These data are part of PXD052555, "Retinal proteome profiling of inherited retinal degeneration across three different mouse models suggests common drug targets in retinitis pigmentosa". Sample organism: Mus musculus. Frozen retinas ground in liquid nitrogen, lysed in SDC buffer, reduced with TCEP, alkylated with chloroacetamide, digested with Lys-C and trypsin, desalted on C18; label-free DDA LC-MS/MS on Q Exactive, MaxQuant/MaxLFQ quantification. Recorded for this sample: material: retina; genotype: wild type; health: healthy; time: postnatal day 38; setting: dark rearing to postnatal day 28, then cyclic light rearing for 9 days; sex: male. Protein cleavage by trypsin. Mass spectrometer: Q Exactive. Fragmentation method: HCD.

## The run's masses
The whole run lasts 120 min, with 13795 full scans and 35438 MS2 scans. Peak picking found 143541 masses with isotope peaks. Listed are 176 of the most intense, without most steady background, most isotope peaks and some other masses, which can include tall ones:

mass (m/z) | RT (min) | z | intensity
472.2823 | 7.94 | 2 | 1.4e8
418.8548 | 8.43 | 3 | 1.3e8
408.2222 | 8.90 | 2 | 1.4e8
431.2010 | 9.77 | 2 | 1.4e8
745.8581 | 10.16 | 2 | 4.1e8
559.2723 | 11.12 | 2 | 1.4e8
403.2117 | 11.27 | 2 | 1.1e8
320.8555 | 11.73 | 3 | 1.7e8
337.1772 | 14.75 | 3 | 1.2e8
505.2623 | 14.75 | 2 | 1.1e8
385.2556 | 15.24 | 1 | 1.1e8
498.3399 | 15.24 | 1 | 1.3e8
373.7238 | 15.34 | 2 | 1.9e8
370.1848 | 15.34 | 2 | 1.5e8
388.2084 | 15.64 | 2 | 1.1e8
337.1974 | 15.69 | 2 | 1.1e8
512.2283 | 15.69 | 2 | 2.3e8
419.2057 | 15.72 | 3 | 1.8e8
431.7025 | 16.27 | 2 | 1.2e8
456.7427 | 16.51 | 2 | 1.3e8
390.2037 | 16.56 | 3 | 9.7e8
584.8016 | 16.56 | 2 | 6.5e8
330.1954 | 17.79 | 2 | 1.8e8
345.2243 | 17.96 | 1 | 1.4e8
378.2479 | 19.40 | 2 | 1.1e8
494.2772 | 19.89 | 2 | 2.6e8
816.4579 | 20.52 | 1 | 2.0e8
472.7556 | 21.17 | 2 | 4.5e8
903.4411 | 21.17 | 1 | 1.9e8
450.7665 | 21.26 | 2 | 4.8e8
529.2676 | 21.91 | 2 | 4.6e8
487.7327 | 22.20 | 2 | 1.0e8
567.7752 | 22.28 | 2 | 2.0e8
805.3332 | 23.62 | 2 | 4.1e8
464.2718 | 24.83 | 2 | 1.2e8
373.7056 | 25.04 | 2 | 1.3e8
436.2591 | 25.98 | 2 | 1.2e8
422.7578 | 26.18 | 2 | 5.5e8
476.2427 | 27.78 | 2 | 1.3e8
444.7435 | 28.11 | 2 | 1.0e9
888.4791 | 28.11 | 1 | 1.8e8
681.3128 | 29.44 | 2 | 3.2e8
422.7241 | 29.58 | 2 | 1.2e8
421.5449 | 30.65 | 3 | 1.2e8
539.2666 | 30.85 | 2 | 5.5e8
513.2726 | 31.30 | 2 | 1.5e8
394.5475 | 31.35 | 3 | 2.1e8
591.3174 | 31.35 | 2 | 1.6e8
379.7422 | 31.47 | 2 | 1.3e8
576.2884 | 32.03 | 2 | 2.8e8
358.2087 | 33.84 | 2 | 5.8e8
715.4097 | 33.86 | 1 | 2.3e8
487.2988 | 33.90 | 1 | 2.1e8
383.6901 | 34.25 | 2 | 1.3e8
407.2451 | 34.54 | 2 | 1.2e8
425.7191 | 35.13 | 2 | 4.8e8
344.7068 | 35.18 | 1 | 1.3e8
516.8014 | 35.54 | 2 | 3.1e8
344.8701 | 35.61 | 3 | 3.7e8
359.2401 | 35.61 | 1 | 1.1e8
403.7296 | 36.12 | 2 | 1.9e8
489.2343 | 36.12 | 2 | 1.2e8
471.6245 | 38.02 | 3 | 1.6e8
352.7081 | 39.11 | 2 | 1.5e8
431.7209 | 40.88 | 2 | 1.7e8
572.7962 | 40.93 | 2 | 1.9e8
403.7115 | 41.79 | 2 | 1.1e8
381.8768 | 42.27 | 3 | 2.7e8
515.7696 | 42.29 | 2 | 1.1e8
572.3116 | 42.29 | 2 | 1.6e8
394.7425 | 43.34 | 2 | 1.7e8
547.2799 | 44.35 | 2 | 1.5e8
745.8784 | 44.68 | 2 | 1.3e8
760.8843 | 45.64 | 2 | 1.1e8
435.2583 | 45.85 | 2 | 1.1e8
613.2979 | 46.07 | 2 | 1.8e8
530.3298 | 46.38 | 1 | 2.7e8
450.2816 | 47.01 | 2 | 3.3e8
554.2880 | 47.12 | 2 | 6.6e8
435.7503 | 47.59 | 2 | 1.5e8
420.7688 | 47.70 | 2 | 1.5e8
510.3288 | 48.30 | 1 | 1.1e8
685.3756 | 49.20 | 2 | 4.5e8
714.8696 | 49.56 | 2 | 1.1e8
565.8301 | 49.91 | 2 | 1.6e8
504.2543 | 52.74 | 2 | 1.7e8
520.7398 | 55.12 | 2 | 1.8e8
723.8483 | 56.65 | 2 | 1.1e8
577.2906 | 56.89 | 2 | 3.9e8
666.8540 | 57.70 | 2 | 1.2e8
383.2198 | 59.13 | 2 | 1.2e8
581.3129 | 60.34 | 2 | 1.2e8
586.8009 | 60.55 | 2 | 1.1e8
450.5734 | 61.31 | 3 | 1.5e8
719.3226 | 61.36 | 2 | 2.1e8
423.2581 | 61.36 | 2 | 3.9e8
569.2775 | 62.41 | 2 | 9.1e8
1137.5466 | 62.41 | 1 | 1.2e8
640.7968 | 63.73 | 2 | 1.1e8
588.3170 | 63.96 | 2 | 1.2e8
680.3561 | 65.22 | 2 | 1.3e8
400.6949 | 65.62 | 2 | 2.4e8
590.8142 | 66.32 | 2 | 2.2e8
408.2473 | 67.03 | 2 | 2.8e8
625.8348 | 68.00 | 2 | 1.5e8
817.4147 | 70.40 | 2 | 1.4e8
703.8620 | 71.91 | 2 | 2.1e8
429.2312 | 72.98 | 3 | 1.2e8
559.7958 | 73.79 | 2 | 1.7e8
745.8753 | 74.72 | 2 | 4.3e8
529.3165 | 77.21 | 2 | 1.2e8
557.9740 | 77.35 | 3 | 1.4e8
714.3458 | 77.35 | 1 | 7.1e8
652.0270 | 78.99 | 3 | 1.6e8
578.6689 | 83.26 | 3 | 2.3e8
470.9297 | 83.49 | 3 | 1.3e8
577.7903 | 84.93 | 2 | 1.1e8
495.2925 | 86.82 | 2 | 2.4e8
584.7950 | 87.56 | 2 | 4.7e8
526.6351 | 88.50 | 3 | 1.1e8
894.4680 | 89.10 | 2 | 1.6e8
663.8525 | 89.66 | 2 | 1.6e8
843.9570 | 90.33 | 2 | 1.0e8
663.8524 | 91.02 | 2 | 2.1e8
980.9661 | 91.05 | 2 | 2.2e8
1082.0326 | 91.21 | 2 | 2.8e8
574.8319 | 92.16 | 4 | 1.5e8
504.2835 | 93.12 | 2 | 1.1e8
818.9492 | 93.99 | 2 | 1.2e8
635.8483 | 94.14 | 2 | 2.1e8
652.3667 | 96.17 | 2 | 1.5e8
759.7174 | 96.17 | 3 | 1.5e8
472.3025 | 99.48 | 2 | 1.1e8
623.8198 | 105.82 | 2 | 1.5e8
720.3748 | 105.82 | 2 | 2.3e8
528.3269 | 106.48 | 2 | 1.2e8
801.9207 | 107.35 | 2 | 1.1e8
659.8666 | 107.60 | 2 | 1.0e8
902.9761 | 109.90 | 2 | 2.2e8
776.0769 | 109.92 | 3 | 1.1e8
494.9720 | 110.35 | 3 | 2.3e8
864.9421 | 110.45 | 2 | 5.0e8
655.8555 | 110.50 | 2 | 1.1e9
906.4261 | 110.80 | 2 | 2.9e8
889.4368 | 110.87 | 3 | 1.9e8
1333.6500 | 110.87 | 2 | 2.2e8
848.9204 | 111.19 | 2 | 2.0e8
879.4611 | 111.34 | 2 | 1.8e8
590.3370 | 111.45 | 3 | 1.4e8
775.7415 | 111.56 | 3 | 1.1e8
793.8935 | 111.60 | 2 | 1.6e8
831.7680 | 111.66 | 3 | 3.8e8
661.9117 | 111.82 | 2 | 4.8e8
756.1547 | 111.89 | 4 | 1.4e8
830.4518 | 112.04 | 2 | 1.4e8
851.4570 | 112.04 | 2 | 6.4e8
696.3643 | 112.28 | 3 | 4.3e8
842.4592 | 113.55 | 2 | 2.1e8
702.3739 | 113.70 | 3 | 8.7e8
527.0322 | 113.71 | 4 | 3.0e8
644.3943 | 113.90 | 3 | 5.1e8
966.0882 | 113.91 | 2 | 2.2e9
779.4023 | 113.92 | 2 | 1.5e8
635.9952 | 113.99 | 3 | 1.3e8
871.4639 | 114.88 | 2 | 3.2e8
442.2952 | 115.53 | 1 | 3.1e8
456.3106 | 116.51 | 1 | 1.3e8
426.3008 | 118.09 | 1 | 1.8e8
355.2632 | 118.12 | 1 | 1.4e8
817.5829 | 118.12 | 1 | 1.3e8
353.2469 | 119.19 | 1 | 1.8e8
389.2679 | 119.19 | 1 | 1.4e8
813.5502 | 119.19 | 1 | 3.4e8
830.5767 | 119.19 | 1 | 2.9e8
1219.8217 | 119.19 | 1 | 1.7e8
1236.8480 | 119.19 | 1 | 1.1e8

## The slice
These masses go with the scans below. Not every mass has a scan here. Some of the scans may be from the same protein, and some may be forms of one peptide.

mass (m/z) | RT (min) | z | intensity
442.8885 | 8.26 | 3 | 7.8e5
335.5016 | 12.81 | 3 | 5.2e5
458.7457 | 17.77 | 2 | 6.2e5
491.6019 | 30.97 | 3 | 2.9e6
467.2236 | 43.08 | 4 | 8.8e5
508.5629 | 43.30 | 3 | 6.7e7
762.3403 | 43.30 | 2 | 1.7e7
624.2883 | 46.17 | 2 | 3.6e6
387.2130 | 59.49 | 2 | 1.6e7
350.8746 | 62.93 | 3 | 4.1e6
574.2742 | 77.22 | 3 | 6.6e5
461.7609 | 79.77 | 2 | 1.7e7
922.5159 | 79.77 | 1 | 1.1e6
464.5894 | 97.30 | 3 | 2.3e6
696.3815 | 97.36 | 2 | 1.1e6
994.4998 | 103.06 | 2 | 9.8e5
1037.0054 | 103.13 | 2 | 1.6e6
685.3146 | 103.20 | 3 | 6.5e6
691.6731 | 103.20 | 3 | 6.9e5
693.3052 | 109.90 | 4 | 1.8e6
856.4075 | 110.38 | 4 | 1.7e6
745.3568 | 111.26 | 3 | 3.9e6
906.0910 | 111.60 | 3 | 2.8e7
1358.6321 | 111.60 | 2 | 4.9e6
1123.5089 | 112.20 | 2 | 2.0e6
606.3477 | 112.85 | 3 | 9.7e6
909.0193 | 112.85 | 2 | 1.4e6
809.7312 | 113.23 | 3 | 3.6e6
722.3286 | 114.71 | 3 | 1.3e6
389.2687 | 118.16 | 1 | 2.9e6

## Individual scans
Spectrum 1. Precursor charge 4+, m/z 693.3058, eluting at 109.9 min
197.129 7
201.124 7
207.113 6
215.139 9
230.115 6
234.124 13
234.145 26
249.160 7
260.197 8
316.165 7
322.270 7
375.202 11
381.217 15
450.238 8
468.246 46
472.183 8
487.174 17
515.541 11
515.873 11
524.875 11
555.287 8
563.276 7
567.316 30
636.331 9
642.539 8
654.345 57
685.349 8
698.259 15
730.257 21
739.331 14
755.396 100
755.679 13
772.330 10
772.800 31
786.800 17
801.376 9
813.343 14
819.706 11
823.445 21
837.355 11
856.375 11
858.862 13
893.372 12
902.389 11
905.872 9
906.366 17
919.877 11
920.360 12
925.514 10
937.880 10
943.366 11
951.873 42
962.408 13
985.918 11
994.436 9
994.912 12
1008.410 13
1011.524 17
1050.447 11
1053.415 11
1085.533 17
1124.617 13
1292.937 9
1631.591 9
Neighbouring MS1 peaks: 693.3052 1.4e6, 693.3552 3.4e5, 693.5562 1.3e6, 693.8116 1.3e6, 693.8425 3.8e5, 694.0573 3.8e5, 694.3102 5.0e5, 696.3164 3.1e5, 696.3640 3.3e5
Peak assignments: y2 +SK (234.145); y3 +F (381.217); y4 +S (468.246); y5 +V (567.316); y6 +S (654.345); y7 +T (755.396); y9 +GI (925.514); y10 +C(cam) (1085.533); b12++ (730.257); b13++ +I (786.800); b16++ +IC(cam)G (951.873); b17++ +I (1008.410); y4-H2O (450.238); y6-H2O (636.331); b16-NH3++ (943.366); IT-H2O internal (197.129); IT internal (215.139)
Peptide matches:
- ADQELM(ox)TYSHDNIIC(cam)GITSVSFSK, carrying a calcium ion in place of two protons (+37.947 Da) at an undetermined site	possible, 40%
From: Guanine nucleotide-binding protein G(I)/G(S)/G(T) subunit beta-1 (Gnb1, P62874), if the peptide is right

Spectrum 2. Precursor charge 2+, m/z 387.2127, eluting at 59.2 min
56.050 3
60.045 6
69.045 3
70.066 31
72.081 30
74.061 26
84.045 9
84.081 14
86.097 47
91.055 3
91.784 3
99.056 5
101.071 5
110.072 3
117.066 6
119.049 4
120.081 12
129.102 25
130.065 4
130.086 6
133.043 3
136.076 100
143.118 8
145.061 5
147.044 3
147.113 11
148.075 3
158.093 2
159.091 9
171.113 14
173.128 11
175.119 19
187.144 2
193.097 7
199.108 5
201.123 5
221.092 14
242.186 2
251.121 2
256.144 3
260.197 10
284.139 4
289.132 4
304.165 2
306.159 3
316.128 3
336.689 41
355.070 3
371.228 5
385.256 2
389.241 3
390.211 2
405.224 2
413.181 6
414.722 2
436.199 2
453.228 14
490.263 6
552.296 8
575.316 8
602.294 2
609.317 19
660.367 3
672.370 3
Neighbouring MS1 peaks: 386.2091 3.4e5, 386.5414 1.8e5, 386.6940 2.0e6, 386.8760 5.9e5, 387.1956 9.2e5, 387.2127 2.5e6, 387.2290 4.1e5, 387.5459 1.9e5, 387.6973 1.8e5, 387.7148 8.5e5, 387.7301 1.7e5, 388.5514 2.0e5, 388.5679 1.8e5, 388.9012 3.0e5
Peak assignments: y1 +R (175.119); y2 +E (304.165); y5 +TLG (575.316); y6 +P (672.370); y6++ (336.689); b2 +TP (199.108); y1-NH3 (158.093); a1 (74.061); a2 (171.113); Imm-P (70.066); Imm-E-H2O (84.045); Imm-L/I (86.097)
Peptide matches:
- TPTLGER	possible, 60%
From: Coiled-coil domain containing 163 (Ccdc163, A2AGD7), if the peptide is right

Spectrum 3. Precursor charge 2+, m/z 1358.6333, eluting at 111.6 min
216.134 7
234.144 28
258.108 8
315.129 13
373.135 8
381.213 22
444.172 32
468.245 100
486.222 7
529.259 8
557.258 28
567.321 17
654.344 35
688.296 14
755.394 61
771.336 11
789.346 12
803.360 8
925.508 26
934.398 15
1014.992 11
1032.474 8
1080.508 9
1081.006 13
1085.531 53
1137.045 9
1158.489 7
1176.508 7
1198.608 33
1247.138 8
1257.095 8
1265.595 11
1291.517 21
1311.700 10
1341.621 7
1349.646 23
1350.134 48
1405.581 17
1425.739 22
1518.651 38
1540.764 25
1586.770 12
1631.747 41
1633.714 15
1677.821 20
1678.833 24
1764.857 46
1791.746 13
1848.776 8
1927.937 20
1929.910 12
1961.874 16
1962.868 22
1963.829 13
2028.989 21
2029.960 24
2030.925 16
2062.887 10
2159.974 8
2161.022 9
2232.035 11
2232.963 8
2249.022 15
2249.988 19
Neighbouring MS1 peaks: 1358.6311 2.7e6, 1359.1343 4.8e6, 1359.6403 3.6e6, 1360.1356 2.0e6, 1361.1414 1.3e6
Peak assignments: y2 +SK (234.144); y3 +F (381.213); y4 +S (468.245); y5 +V (567.321); y6 +S (654.344); y7 +T (755.394); y9 +GI (925.508); y10 +C(cam) (1085.531); y11 +I (1198.608); y12 +I (1311.700); y13 +N (1425.739); y14 +D (1540.764); y15 +H (1677.821); y16 +S (1764.857); y17 +Y (1927.937); y18 +T (2028.989); y18++ (1014.992); y19 +M (2159.974); y19++ (1080.508); y20++ +L (1137.045); y22++ +QE (1265.595); b3 +ADQ (315.129); b4 +E (444.172); b5 +L (557.258); b6 +M (688.296); b7 +T (789.346); b10 +YSH (1176.508); b11 +D (1291.517); b12 +N (1405.581); b13 +I (1518.651); b14 +I (1631.747); b15 +C(cam) (1791.746); b16 +G (1848.776); b17 +I (1961.874); b18 +T (2062.887); b20 +SV (2249.022); y2-H2O (216.134); y22-NH3++ (1257.095); b7-H2O (771.336); b8-H2O (934.398); b10-H2O (1158.489); a5 (529.259); prec-H2O++ (1349.646); prec-NH3++ (1350.134); QE internal (258.108); DQE internal (373.135); DQEL internal (486.222); y19++ isotope (1081.006); y15 isotope (1678.833); b17 isotope (1962.868)
Peptide matches:
- ADQELMTYSHDNIIC(cam)GITSVSFSK	confident, 99%
From: Guanine nucleotide-binding protein G(I)/G(S)/G(T) subunit beta-1 (Gnb1, P62874)

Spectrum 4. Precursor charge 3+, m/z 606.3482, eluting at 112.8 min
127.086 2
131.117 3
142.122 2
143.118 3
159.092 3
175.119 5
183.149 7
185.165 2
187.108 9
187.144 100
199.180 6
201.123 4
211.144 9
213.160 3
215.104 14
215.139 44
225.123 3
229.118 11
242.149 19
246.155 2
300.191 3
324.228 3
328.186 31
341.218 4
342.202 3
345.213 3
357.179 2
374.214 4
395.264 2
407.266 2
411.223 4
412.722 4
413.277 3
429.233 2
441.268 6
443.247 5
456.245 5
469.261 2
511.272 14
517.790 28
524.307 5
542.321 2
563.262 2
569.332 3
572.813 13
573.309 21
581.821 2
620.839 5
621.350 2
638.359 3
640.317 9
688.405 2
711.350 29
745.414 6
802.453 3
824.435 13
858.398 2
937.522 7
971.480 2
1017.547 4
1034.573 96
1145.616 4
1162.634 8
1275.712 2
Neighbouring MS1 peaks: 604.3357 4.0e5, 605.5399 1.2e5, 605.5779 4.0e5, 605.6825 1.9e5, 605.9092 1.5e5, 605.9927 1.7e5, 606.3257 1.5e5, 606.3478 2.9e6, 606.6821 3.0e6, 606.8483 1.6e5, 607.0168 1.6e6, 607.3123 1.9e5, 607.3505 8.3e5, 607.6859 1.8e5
Peak assignments: y1 +R (175.119); y2 +A (246.155); y3 +Q (374.214); y4 +H (511.272); y5 +E (640.317); y6 +A (711.350); y7 +I (824.435); y7++ (412.722); y8 +L (937.522); y8++ (469.261); y9 +P (1034.573); y9++ (517.790); y10 +Q (1162.634); y10++ (581.821); y11 +L (1275.712); y11++ (638.359); y13++ +DV (745.414); b2 +TL (215.139); b4 +ID (443.247); b5 +V (542.321); y9-NH3 (1017.547); y10-NH3 (1145.616); y10-H2O++ (572.813); y10-NH3++ (573.309); b5-H2O (524.307); a2 (187.144); PL-CO internal (183.149); VL-CO internal (185.165); DV-CO internal (187.108); ID-CO internal (201.123); PL internal (211.144); VL internal (213.160); DV internal (215.104); ID internal (229.118); LQ internal (242.149); PLI internal (324.228); IDV internal (328.186); VLQ internal (341.218); LID internal (342.202); PLIA internal (395.264); LIDV internal (441.268); DVLQ internal (456.245)
Peptide matches:
- TLIDVLQPLIAEHQAR	confident, 99%
From: Tryptophan--tRNA ligase, cytoplasmic (Wars1, P32921)

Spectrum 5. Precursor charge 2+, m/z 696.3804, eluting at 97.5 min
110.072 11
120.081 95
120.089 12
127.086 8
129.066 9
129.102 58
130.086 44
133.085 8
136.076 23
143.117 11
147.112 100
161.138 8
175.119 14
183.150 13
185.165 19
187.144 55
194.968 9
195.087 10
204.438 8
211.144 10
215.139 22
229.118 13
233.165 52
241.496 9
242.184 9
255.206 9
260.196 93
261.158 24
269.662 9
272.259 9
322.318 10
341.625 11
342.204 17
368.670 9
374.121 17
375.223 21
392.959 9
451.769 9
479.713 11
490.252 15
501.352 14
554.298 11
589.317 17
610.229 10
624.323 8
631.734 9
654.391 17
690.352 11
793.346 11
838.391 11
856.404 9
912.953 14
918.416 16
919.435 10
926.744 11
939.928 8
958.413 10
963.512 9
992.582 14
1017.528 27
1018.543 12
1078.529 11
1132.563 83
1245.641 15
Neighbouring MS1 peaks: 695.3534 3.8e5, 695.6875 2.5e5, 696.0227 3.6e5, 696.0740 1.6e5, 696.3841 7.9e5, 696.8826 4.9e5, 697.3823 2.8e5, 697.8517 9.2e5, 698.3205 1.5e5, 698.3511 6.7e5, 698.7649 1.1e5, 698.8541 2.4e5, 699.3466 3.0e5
Peak assignments: y1 +K (147.112); y2 +L (260.196); y3 +D (375.223); y4 +D (490.252); y5 +V (589.317); b2 +TL (215.139); b6 (690.352); b9 +LVD (1017.528); b10 +D (1132.563); b11 +L (1245.641); y1-H2O (129.102); y1-NH3 (130.086); y2-H2O (242.184); a2 (187.144); DL internal (229.118); LF-CO internal (233.165); LF internal (261.158); Imm-F (120.081)
Peptide matches:
- TLFGRDLVDDLK	confident, 99%
From: Annexin A5 (Anxa5, P48036)

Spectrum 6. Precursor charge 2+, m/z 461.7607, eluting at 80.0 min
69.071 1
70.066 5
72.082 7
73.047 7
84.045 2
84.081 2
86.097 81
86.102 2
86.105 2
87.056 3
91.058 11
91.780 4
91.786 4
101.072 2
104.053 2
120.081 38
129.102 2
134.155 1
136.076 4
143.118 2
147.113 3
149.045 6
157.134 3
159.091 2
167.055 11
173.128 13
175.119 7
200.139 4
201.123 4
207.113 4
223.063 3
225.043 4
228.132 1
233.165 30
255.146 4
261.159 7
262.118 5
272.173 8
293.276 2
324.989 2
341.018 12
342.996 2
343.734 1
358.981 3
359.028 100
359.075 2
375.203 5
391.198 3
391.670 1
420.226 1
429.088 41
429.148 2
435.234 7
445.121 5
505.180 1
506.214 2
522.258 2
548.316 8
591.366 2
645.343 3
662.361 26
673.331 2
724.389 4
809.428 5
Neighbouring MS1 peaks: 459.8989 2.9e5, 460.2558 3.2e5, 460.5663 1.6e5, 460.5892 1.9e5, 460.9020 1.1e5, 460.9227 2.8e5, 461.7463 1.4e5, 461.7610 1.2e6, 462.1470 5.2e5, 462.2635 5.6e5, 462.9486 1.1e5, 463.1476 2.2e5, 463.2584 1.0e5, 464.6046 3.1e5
Peak assignments: y1 +R (175.119); y2 +P (272.173); y3 +Y (435.234); y4 +L (548.316); y5 +N (662.361); y6 +F (809.428); b2 +IF (261.159); b3 +N (375.203); y2-NH3 (255.146); a2 (233.165); NL-CO internal (200.139); NL internal (228.132); FN internal (262.118); NLY internal (391.198); Imm-P (70.066); Imm-L/I (86.097); Imm-N (87.056); Imm-F (120.081); Imm-Y (136.076)
Peptide matches:
- IFNLYPR	confident, 99%
From: Dihydropyrimidinase-related protein 3 (Dpysl3, Q62188) (or a close relative)

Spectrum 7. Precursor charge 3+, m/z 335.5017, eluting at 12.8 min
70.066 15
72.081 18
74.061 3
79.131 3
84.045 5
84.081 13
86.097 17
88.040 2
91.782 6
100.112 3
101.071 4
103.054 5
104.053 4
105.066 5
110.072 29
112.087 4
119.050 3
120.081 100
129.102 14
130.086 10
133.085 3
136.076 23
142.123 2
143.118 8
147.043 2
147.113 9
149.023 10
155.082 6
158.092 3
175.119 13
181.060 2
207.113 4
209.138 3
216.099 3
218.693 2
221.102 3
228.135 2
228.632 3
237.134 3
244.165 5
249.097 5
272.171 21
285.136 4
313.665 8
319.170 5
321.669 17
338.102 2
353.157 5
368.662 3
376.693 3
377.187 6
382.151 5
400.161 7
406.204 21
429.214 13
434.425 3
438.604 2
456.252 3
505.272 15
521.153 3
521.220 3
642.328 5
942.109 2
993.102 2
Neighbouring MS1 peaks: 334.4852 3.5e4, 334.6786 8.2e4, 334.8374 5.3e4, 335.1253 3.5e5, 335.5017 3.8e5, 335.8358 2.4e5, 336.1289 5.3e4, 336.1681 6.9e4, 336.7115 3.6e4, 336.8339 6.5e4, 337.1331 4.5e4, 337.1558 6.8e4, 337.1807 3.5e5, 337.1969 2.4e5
Peak assignments: y1 +R (175.119); y3 +GS (319.170); y4 +S (406.204); y5 +V (505.272); y6 +H (642.328); y6++ (321.669); y8++ +SQ (429.214); y1-NH3 (158.092); y7-H2O++ (376.693); y7-NH3++ (377.187); a2 (207.113); HV-CO internal (209.138); SQ internal (216.099); HV internal (237.134); SQH internal (353.157); Imm-V (72.081); Imm-Q-NH3 (84.045); Imm-Q (101.071); Imm-H (110.072); Imm-R-NH3 (112.087); Imm-F (120.081)
Peptide matches:
- FSQHVSGSR	confident, 99%
From: MAP kinase-activating death domain protein (Madd, Q80U28)

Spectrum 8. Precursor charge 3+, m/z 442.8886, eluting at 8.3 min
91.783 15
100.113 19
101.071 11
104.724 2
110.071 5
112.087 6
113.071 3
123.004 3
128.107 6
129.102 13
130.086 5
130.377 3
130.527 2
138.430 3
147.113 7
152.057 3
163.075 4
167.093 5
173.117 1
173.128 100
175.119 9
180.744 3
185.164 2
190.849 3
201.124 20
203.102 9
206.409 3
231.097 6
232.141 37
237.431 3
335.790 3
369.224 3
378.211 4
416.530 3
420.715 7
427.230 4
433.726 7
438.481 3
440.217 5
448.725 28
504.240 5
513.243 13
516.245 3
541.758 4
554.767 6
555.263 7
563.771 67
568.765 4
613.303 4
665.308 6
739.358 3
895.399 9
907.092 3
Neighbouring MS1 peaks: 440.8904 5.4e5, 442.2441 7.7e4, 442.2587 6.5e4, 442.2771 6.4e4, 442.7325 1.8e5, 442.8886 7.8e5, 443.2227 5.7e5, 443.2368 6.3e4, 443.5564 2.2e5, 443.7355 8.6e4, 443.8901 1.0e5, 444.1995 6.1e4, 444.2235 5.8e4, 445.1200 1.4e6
Peak assignments: y1 +R (175.119); y2 +G (232.141); y9++ (448.725); y10++ +E (513.243); y11++ +T (563.771); y12++ +V (613.303); b2 +TV (201.124); y9-NH3++ (440.217); y10-H2O++ (504.240); y11-H2O++ (554.767); y11-NH3++ (555.263); a2 (173.128); TE-CO internal (203.102); TE internal (231.097); Imm-H (110.071); Imm-R-NH3 (112.087)
Peptide matches:
- TVTEGGAAHRDGR	confident, 99%
From: Neurabin-2 (Ppp1r9b, Q6R891)

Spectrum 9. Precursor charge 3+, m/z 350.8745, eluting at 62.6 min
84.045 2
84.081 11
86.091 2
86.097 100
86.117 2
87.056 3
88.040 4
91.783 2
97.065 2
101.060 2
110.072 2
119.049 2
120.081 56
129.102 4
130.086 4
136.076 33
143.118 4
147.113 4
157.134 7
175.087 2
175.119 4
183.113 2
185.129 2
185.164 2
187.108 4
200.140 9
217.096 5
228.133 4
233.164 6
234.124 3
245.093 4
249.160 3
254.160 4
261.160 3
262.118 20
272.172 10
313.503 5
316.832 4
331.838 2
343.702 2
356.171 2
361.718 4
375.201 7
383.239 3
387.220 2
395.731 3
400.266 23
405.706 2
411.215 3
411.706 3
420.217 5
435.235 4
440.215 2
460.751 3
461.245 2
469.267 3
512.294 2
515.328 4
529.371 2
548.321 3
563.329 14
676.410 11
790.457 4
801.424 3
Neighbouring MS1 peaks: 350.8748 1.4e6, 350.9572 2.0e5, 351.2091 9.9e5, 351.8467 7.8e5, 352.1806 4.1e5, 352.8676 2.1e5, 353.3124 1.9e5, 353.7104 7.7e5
Compared with scan 6, this peptide measures about 128.09 Da heavier. Shared peaks include that scan's b2 and b3. Moved by the same mass: scan 6's y2 to 400.266 (y3 here), y3 to 563.329 (y4 here), y4 to 676.410 (y5 here), y5 to 790.457 (y6 here).
Peak assignments: y1 +K (147.113); y3 +PR (400.266); y4 +Y (563.329); y5 +L (676.410); y6 +N (790.457); y6++ (395.731); y7++ +F (469.267); b2 +IF (261.160); b3 +N (375.201); y1-H2O (129.102); y1-NH3 (130.086); y3-NH3 (383.239); y6-NH3++ (387.220); y7-NH3++ (460.751); a2 (233.164); NL-CO internal (200.140); NL internal (228.133); FN-CO internal (234.124); PR internal (254.160); FN internal (262.118); Imm-K-NH3 (84.081); Imm-L/I (86.097); Imm-N (87.056); Imm-F (120.081); Imm-Y (136.076)
Peptide matches:
- IFNLYPRK	confident, 99%
From: Dihydropyrimidinase-related protein 3 (Dpysl3, Q62188) (or a close relative)

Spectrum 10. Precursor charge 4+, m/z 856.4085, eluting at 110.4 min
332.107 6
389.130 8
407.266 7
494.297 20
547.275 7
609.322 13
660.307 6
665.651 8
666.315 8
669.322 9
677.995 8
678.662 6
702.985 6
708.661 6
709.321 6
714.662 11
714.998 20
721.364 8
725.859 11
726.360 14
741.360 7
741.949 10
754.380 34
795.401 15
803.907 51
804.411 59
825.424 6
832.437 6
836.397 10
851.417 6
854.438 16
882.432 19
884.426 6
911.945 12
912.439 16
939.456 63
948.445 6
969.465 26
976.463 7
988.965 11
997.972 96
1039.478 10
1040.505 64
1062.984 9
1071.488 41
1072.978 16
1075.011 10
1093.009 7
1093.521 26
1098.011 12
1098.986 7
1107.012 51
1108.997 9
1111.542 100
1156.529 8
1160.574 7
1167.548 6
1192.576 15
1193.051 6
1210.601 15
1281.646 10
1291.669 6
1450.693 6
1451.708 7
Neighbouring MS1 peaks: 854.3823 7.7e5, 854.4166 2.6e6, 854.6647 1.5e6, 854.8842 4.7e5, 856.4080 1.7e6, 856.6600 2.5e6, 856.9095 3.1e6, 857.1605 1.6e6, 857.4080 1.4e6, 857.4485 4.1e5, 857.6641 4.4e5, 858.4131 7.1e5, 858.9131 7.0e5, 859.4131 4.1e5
Peak assignments: y3 +FLK (407.266); y4 +S (494.297); y5 +D (609.322); y6 +W (795.401); y7 +S (882.432); y8 +G (939.456); y9 +T (1040.505); y10 +A (1111.542); y11 +V (1210.601); y12 +A (1281.646); b8 (721.364); b13++ (669.322); b14++ +L (725.859); b15++ +G (754.380); b16++ +V (803.907); b17++ +T (854.438); b18++ +D (911.945); b19++ +D (969.465); b20++ +G (997.972); b20+++ (665.651); b21++ +M(ox) (1071.488); b21+++ (714.662); b22++ +A (1107.012); b23++ +V (1156.529); y10-H2O (1093.521); y10-H2O++ (547.275); b12-NH3 (1160.574); b13-H2O++ (660.307); b20-H2O++ (988.965); b21-NH3++ (1062.984); b22-H2O++ (1098.011); TDD internal (332.107); TDDG internal (389.130); b21+++ isotope (714.998); b14++ isotope (726.360); b16++ isotope (804.411); b18++ isotope (912.439)
Peptide matches:
- AGVLAGHDNRVSC(cam)LGVTDDGM(ox)AVATGSWDSFLK	confident, 99%
From: Guanine nucleotide-binding protein G(I)/G(S)/G(T) subunit beta-1 (Gnb1, P62874) (or a close relative)

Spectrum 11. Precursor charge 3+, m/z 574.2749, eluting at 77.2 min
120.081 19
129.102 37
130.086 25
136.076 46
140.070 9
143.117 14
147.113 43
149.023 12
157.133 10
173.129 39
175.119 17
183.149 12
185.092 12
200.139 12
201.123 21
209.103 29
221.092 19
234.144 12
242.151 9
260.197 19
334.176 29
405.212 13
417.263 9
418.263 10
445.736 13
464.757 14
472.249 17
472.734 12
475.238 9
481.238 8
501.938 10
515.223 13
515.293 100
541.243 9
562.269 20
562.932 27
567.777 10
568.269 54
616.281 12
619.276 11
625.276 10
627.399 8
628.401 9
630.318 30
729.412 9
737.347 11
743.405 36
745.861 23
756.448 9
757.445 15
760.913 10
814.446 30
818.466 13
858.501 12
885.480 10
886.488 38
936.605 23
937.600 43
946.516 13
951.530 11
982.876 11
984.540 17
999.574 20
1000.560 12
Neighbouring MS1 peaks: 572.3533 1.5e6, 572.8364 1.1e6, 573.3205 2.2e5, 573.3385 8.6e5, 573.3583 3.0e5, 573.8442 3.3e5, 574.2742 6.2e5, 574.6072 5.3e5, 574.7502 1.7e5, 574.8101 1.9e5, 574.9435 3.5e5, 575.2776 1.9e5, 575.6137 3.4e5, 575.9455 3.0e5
Peak assignments: no ion series assigned
Peptide matches: unknown

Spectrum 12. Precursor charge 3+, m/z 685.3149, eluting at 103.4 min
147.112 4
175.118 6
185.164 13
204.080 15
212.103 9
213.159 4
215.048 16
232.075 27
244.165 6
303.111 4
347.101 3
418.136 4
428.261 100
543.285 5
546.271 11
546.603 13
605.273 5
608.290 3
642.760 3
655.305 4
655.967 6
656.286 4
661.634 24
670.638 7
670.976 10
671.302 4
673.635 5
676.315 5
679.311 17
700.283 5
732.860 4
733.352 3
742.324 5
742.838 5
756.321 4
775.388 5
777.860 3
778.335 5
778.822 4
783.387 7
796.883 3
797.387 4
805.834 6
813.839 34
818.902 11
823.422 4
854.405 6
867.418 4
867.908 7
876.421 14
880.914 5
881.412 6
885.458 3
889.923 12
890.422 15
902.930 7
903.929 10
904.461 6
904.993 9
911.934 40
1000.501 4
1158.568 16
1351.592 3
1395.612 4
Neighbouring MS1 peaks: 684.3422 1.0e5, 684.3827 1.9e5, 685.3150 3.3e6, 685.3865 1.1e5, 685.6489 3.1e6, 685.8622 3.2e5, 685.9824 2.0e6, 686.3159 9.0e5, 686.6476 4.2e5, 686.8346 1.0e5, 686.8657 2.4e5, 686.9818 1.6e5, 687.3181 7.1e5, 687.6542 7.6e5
Peak assignments: y1 +R (175.118); y4 +PVG (428.261); y12++ (676.315); y13++ +L (732.860); y14++ +T (783.387); y15++ +A (818.902); y16++ +D (876.421); y17++ +A (911.934); y17+++ (608.290); y18+++ +C(cam) (661.634); b2 +AC(cam) (232.075); b3 +A (303.111); b4 +D (418.136); y16-H2O++ (867.418); y16-NH3++ (867.908); y17-H2O++ (902.930); a2 (204.080); prec-H2O+++ (679.311); C(cam)AD internal (347.101)
Peptide matches:
- AC(cam)ADATLSQITNNIDPVGR and a calcium ion in place of two protons (+37.947 Da), position not fixed by the fragments	possible, 40%
From: Guanine nucleotide-binding protein G(I)/G(S)/G(T) subunit beta-1 (Gnb1, P62874), if the peptide is right

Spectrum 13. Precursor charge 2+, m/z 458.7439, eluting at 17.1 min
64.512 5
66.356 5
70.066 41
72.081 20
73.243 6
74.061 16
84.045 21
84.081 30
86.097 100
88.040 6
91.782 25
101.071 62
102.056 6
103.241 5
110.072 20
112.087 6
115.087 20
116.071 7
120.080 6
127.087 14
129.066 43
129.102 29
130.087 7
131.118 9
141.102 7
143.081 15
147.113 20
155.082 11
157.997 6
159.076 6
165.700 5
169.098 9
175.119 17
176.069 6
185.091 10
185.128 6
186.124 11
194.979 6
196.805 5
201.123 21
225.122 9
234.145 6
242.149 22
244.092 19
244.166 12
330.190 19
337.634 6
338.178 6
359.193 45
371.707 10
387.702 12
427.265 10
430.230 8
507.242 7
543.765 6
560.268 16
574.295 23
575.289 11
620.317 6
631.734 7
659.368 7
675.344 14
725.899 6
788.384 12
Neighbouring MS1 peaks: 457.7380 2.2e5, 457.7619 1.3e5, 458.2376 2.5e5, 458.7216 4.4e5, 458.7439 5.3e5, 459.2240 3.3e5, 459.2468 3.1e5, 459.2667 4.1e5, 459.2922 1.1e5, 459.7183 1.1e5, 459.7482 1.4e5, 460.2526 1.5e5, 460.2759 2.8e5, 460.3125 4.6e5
Peak assignments: no ion series assigned
Peptide matches: unidentified

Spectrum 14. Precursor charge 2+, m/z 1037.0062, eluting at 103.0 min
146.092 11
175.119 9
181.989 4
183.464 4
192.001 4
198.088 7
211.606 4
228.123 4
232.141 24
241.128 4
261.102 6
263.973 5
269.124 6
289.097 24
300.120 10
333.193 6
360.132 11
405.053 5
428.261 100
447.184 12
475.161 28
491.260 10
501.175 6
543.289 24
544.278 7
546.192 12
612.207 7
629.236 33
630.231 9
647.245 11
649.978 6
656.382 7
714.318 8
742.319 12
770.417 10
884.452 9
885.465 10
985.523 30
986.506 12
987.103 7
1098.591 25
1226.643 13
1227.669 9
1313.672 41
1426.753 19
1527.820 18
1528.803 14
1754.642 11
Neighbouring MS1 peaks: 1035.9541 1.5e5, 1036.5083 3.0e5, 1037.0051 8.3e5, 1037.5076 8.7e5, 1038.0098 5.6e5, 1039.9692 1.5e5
Peak assignments: y1 +R (175.119); y2 +G (232.141); y4 +PV (428.261); y5 +D (543.289); y6 +I (656.382); y7 +N (770.417); y8 +N (884.452); y9 +T (985.523); y10 +I (1098.591); y11 +Q (1226.643); y12 +S (1313.672); y13 +L (1426.753); y14 +T (1527.820); b2 +(cam)-AC(cam) (289.097); b3 +A (360.132); b4 +D (475.161); b5 +A (546.192); b6 +T (647.245); b6-H2O (629.236); b7-H2O (742.319); a2 (261.102)
Peptide matches:
- (cam)-AC(cam)ADATLSQITNNIDPVGR	probable, 85%
From: Guanine nucleotide-binding protein G(I)/G(S)/G(T) subunit beta-1 (Gnb1, P62874)

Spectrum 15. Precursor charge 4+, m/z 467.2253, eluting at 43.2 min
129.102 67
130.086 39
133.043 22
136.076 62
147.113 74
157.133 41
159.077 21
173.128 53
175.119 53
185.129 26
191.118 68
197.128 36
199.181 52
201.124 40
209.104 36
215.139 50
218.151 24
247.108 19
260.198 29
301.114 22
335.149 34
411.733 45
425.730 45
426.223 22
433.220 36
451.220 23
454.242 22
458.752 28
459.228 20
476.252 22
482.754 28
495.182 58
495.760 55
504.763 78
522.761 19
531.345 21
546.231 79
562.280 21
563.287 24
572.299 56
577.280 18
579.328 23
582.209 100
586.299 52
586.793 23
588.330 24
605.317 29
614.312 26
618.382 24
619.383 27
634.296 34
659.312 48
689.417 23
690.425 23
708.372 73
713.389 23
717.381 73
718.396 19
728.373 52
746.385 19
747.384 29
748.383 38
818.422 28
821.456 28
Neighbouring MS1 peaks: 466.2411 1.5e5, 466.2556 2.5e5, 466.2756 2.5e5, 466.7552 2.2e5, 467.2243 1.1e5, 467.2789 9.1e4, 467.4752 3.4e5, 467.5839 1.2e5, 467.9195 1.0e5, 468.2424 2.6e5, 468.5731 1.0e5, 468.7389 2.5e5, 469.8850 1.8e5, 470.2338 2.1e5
Peak assignments: y1 +R (175.119); y2 +C(cam) (335.149); y3 +C(cam) (495.182); y4 +S (582.209); b7 (713.389); b8++ +H (425.730); b9++ +T (476.252); b10++ +G (504.763); b11++ +Y (586.299); b4-H2O (454.242); b10-H2O++ (495.760); b11-H2O++ (577.280); Imm-C(cam) (133.043); Imm-Y (136.076)
Peptide matches:
- VSRELAGHTGYLSC(cam)C(cam)R	confident, 99%
From: Guanine nucleotide-binding protein G(I)/G(S)/G(T) subunit beta-1 (Gnb1, P62874)

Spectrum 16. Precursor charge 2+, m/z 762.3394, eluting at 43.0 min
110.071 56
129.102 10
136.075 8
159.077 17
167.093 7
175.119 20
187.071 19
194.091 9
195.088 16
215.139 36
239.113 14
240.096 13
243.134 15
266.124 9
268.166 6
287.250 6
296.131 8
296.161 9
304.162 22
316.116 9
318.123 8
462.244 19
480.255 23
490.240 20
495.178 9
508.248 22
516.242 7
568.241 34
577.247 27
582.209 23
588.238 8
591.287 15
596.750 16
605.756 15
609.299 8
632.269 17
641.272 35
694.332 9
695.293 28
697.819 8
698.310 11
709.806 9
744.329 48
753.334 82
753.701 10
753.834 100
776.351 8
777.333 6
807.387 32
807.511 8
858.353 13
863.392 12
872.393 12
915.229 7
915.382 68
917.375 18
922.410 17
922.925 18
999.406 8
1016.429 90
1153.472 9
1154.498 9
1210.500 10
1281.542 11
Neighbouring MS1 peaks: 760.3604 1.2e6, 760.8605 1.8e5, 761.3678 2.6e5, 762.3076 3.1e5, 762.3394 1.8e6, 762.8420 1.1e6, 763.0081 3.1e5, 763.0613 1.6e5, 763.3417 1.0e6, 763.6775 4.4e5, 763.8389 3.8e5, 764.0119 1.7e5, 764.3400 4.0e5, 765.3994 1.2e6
Compared with scan 15, this peptide measures about 342.21 Da lighter. The peaks in common include scan 15's y1, y3 and y4.
Peak assignments: y1 +R (175.119); y3 +C(cam)C(cam) (495.178); y4 +S (582.209); y5 +L (695.293); y6 +Y (858.353); y7 +G (915.382); y8 +T (1016.429); y9 +H (1153.472); y9++ (577.247); y10 +G (1210.500); y10++ (605.756); y11 +A (1281.542); y11++ (641.272); y12++ +L (697.819); b2 +EL (243.134); b5 +AGH (508.248); b6 +T (609.299); y2-NH3 (318.123); y8-NH3 (999.406); y9-H2O++ (568.241); y10-H2O++ (596.750); y11-H2O++ (632.269); b3-H2O (296.161); b5-H2O (490.240); b6-H2O (591.287); a2 (215.139); a5 (480.255); prec-H2O++ (753.334); prec-NH3++ (753.834); TG internal (159.077); GH-CO internal (167.093); GH internal (195.088); HT internal (239.113); AGH internal (266.124); Imm-H (110.071); Imm-Y (136.075)
Peptide matches:
- ELAGHTGYLSC(cam)C(cam)R	confident, 99%
From: Guanine nucleotide-binding protein G(I)/G(S)/G(T) subunit beta-1 (Gnb1, P62874)

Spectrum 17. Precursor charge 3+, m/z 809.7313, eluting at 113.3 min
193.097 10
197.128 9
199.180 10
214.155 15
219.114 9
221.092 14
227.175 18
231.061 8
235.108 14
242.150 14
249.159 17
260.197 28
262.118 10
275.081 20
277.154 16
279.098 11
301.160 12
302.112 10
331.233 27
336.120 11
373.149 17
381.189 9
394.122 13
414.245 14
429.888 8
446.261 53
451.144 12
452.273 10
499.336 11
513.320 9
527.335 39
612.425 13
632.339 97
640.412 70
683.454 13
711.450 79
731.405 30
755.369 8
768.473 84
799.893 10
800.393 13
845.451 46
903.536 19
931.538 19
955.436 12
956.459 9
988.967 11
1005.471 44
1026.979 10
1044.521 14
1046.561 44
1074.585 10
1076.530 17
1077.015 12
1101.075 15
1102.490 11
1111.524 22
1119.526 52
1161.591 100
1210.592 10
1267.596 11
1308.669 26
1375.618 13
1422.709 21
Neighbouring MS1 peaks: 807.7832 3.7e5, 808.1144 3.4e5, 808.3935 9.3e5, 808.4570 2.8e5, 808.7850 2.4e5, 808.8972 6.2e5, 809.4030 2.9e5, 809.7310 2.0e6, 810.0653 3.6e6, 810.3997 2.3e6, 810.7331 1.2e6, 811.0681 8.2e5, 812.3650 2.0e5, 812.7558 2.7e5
Peak assignments: y2 +LK (260.197); y3 +A (331.233); y4 +D (446.261); y5 +W (632.339); y6 +V (731.405); y7 +N (845.451); y8 +C(cam) (1005.471); y9 +N (1119.526); b3 +SGR (301.160); b4 +L (414.245); b5 +L (527.335); b6 +L (640.412); b7 +A (711.450); b8 +G (768.473); b9 +Y (931.538); b10 +D (1046.561); b11 +D (1161.591); b12 +F (1308.669); b13 +N (1422.709); y9-NH3 (1102.490); a5 (499.336); a7 (683.454); a9 (903.536); GY-CO internal (193.097); LL-CO internal (199.180); GY internal (221.092); LL internal (227.175); DD internal (231.061); LAG internal (242.150); FN internal (262.118); NC(cam) internal (275.081); YD internal (279.098); WD internal (302.112); GYD internal (336.120); WDA internal (373.149); YDD internal (394.122); GYDD internal (451.144)
Peptide matches:
- SGRLLLAGYDDFNC(cam)NVWDALK	confident, 99%
From: Guanine nucleotide-binding protein G(I)/G(S)/G(T) subunit beta-1 (Gnb1, P62874)

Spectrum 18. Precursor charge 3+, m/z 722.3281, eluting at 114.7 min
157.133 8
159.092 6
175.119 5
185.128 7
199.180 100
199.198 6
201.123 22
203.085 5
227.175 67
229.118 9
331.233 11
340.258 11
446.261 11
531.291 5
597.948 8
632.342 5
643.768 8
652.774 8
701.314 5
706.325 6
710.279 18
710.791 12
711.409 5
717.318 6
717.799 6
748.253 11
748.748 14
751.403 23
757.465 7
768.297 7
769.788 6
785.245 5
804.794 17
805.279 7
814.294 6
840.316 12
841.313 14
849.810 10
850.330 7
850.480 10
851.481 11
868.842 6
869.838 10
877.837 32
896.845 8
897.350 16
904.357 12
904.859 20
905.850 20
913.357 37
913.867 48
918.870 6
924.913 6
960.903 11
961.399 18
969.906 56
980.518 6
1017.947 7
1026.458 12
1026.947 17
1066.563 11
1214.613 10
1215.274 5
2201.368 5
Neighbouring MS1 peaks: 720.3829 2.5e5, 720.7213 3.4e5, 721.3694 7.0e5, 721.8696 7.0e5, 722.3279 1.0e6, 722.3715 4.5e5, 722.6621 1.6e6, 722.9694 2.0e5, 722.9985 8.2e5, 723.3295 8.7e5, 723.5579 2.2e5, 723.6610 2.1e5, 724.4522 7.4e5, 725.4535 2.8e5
Peak assignments: y3 +ALK (331.233); y4 +D (446.261); y5 +W (632.342); y11++ (710.279); y14++ +GYD (877.837); y15++ +A (913.357); y16++ +L (969.906); y17++ +L (1026.458); b2 +LL (227.175); b3 +L (340.258); y13-H2O++ (840.316); y14-H2O++ (868.842); y15-H2O++ (904.357); y15-NH3++ (904.859); y16-H2O++ (960.903); y16-NH3++ (961.399); y17-NH3++ (1017.947); a2 (199.180); LA-CO internal (157.133); LA internal (185.128); Imm-W (159.092); y15++ isotope (913.867)
Peptide matches:
- LLLAGYDDFNC(cam)NVWDALK with a calcium ion in place of two protons (+37.947 Da); the site is not settled	possible, 40%
From: Guanine nucleotide-binding protein G(I)/G(S)/G(T) subunit beta-1 (Gnb1, P62874), if the peptide is right

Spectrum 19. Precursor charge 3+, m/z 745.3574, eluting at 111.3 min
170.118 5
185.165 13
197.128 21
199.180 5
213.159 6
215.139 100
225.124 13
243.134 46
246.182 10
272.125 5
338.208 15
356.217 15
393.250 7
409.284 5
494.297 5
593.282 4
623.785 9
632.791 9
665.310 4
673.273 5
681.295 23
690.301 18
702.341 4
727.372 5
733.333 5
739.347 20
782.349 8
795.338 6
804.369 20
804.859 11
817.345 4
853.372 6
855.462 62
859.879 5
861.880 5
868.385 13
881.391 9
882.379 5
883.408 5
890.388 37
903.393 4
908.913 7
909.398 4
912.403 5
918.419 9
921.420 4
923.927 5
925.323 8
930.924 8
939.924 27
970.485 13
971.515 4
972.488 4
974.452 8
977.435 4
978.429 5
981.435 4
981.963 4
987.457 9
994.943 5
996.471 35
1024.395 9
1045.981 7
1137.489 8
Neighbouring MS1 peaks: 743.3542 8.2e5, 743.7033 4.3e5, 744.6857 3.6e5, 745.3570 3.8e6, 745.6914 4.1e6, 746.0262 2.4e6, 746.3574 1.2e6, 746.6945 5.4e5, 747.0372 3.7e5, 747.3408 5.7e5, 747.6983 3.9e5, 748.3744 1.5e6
Peak assignments: y2 +VK (246.182); y3 +F (393.250); y3++ (197.128); y4 +T (494.297); y7 +PYT (855.462); y8 +D (970.485); y14++ (804.369); y15++ +D (861.880); y16++ +G (890.388); y17++ +V (939.924); y18++ +L (996.471); y19+++ +I (702.341); b2 +EI (243.134); b3 +L (356.217); y15-NH3++ (853.372); y16-H2O++ (881.391); y17-H2O++ (930.924); y18-H2O++ (987.457); b2-H2O (225.124); b3-H2O (338.208); a2 (215.139); prec-H2O+++ (739.347); LV-CO internal (185.165); LV internal (213.159); VGD internal (272.125)
Peptide matches:
- EILVGDVGQTVDDPYTTFVK with a calcium ion in place of two protons (+37.947 Da); the site is not settled	probable, 90%
From: Cofilin-1 (Cfl1, P18760)

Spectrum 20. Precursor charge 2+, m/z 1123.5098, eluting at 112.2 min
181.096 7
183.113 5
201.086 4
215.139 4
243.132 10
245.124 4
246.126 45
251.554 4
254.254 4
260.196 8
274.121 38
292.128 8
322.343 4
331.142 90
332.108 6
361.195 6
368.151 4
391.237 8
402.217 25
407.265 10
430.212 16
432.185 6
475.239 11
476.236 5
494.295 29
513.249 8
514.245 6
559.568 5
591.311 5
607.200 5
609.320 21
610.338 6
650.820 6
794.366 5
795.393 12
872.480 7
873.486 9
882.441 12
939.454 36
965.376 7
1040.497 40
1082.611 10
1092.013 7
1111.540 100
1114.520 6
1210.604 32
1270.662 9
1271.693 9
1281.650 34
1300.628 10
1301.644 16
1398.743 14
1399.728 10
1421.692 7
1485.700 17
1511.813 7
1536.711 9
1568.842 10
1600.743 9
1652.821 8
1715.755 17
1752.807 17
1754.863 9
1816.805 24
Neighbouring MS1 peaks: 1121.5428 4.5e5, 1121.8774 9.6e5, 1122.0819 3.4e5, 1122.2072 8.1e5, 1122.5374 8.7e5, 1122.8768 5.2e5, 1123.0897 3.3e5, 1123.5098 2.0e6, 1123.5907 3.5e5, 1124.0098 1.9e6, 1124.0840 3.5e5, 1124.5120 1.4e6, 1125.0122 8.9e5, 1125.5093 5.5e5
Compared with scan 10, this peptide measures about 1176.60 Da lighter. The peaks in common include scan 10's y5, y6, y7, y8, y9, y10, y11 and y12.
Peak assignments: y2 +LK (260.196); y3 +F (407.265); y4 +S (494.295); y5 +D (609.320); y6 +W (795.393); y7 +S (882.441); y8 +G (939.454); y9 +T (1040.497); y10 +A (1111.540); y11 +V (1210.604); y12 +A (1281.650); y14 +GM(ox) (1485.700); y15 +D (1600.743); y16 +D (1715.755); y17 +T (1816.805); b2 +C(cam)L (274.121); b3 +G (331.142); b4 +V (430.212); b9 (965.376); y5-H2O (591.311); y17-CH4SO (1752.807); b5-H2O (513.249); a2 (246.126); a4 (402.217); TDD internal (332.108); TGSW internal (432.185)
Peptide matches:
- C(cam)LGVTDDGM(ox)AVATGSWDSFLK	confident, 99%
From: Guanine nucleotide-binding protein G(I)/G(S)/G(T) subunit beta-1 (Gnb1, P62874) (or a close relative)

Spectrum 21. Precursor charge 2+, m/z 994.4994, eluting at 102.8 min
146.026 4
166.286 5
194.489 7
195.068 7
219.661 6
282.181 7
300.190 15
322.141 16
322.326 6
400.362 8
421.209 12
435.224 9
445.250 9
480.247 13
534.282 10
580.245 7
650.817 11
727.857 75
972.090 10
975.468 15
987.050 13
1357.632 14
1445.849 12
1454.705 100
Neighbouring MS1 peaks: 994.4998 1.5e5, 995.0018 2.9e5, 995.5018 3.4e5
Peak assignments: y8 (975.468); y11++ +PLD (650.817); y12 +G (1357.632); y13 +P (1454.705); y13++ (727.857); b3 +VLS (300.190); b5 +YA (534.282); b3-H2O (282.181); b4-H2O (445.250); SYA internal (322.141); LSYA internal (435.224)
Peptide matches:
- VLSYAPGPLDNDMQQLAR	probable, 90%
From: Sepiapterin reductase (Spr, Q64105)

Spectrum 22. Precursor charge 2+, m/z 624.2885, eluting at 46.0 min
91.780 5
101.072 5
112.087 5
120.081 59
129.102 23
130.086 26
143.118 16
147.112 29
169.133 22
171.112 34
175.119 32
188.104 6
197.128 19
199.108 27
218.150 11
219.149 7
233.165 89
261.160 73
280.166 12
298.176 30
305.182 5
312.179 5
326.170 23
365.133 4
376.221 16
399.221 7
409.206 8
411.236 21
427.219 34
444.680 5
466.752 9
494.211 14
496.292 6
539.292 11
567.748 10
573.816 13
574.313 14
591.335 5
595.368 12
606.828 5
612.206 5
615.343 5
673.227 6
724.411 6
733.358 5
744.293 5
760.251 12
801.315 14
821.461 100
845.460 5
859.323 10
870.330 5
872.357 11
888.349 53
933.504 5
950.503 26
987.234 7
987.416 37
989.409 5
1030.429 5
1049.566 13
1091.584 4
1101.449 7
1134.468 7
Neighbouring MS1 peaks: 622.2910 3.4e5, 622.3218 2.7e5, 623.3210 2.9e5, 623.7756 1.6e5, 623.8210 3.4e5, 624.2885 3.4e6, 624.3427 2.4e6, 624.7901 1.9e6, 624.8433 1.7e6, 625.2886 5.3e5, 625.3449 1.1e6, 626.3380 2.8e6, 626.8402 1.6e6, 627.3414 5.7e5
Peak assignments: y1 +K (147.112); y2 +A (218.150); y3 +S (305.182); y4 +A (376.221); y7 +AC(cam)D(na) (744.293); y8 +G (801.315); y9 +S (888.349); y9++ (444.680); y10 +V (987.416); y10++ (494.211); y11++ +F (567.748); b2 +LF (261.160); b8 (872.357); b10 +AS (1030.429); y1-H2O (129.102); y1-NH3 (130.086); y9-H2O (870.330); a2 (233.165); Imm-F (120.081)
Peptide matches:
- LFVSGAC(cam)DASAK, carrying a sodium ion in place of a proton (+21.982 Da) at an undetermined site	probable, 90%
From: Guanine nucleotide-binding protein G(I)/G(S)/G(T) subunit beta-1 (Gnb1, P62874)

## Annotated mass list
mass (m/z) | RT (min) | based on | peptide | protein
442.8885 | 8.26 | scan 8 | TVTEGGAAHRDGR | Ppp1r9b
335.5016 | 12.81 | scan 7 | FSQHVSGSR | Madd
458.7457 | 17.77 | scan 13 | unassigned | -
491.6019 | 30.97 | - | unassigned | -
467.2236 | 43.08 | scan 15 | VSRELAGHTGYLSC(cam)C(cam)R | Gnb1
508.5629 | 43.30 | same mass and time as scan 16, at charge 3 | ELAGHTGYLSC(cam)C(cam)R | Gnb1
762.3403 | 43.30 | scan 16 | ELAGHTGYLSC(cam)C(cam)R | Gnb1
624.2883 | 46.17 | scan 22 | LFVSGAC(cam)DASAK with a sodium ion in place of a proton (+21.982 Da); the site is not settled | Gnb1
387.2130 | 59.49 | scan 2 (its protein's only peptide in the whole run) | TPTLGER (uncertain) | Ccdc163, if the peptide is right (rests on one peptide)
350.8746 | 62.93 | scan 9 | IFNLYPRK | Dpysl3 (or a close relative)
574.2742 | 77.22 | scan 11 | unassigned | -
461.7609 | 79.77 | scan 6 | IFNLYPR | Dpysl3 (or a close relative)
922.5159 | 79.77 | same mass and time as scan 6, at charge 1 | IFNLYPR | Dpysl3 (or a close relative)
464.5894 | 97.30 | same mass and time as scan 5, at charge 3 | TLFGRDLVDDLK | Anxa5
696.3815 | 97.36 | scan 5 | TLFGRDLVDDLK | Anxa5
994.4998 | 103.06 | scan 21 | VLSYAPGPLDNDMQQLAR | Spr
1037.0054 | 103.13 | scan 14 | (cam)-AC(cam)ADATLSQITNNIDPVGR | Gnb1
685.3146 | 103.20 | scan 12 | AC(cam)ADATLSQITNNIDPVGR with a calcium ion in place of two protons (+37.947 Da) (unlocalised) (only a guess) | Gnb1, if the peptide is right
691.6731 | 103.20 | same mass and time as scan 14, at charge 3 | (cam)-AC(cam)ADATLSQITNNIDPVGR | Gnb1
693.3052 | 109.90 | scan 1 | ADQELM(ox)TYSHDNIIC(cam)GITSVSFSK and a calcium ion in place of two protons (+37.947 Da), position not fixed by the fragments (only a guess) | Gnb1, if the peptide is right
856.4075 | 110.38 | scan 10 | AGVLAGHDNRVSC(cam)LGVTDDGM(ox)AVATGSWDSFLK | Gnb1 (or a close relative)
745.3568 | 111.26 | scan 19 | EILVGDVGQTVDDPYTTFVK, carrying a calcium ion in place of two protons (+37.947 Da) at an undetermined site | Cfl1
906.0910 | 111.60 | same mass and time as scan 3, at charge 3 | ADQELMTYSHDNIIC(cam)GITSVSFSK | Gnb1
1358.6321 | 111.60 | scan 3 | ADQELMTYSHDNIIC(cam)GITSVSFSK | Gnb1
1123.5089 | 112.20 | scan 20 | C(cam)LGVTDDGM(ox)AVATGSWDSFLK | Gnb1 (or a close relative)
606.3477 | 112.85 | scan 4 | TLIDVLQPLIAEHQAR | Wars1
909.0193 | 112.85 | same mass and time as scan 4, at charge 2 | TLIDVLQPLIAEHQAR | Wars1
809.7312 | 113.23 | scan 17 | SGRLLLAGYDDFNC(cam)NVWDALK | Gnb1
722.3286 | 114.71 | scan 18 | LLLAGYDDFNC(cam)NVWDALK and a calcium ion in place of two protons (+37.947 Da), position not fixed by the fragments (only a guess) | Gnb1, if the peptide is right
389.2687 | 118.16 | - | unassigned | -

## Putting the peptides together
- Scans 3, 10, 14, 15, 16, 17, 20 and 22: 8 peptides of Guanine nucleotide-binding protein G(I)/G(S)/G(T) subunit beta-1 (Gnb1, P62874). These scans cover residues 24-42, 135-150, 198-209, 257-301 and 305-337 of its 340 residues. 2 of the peptides could also come from a close relative. Scans 1, 12 and 18 may belong here too.
- Scans 6 and 9: 2 peptides of Dihydropyrimidinase-related protein 3 (Dpysl3, Q62188). These scans cover residues 391-398 of its 570 residues. Each could also come from a close relative.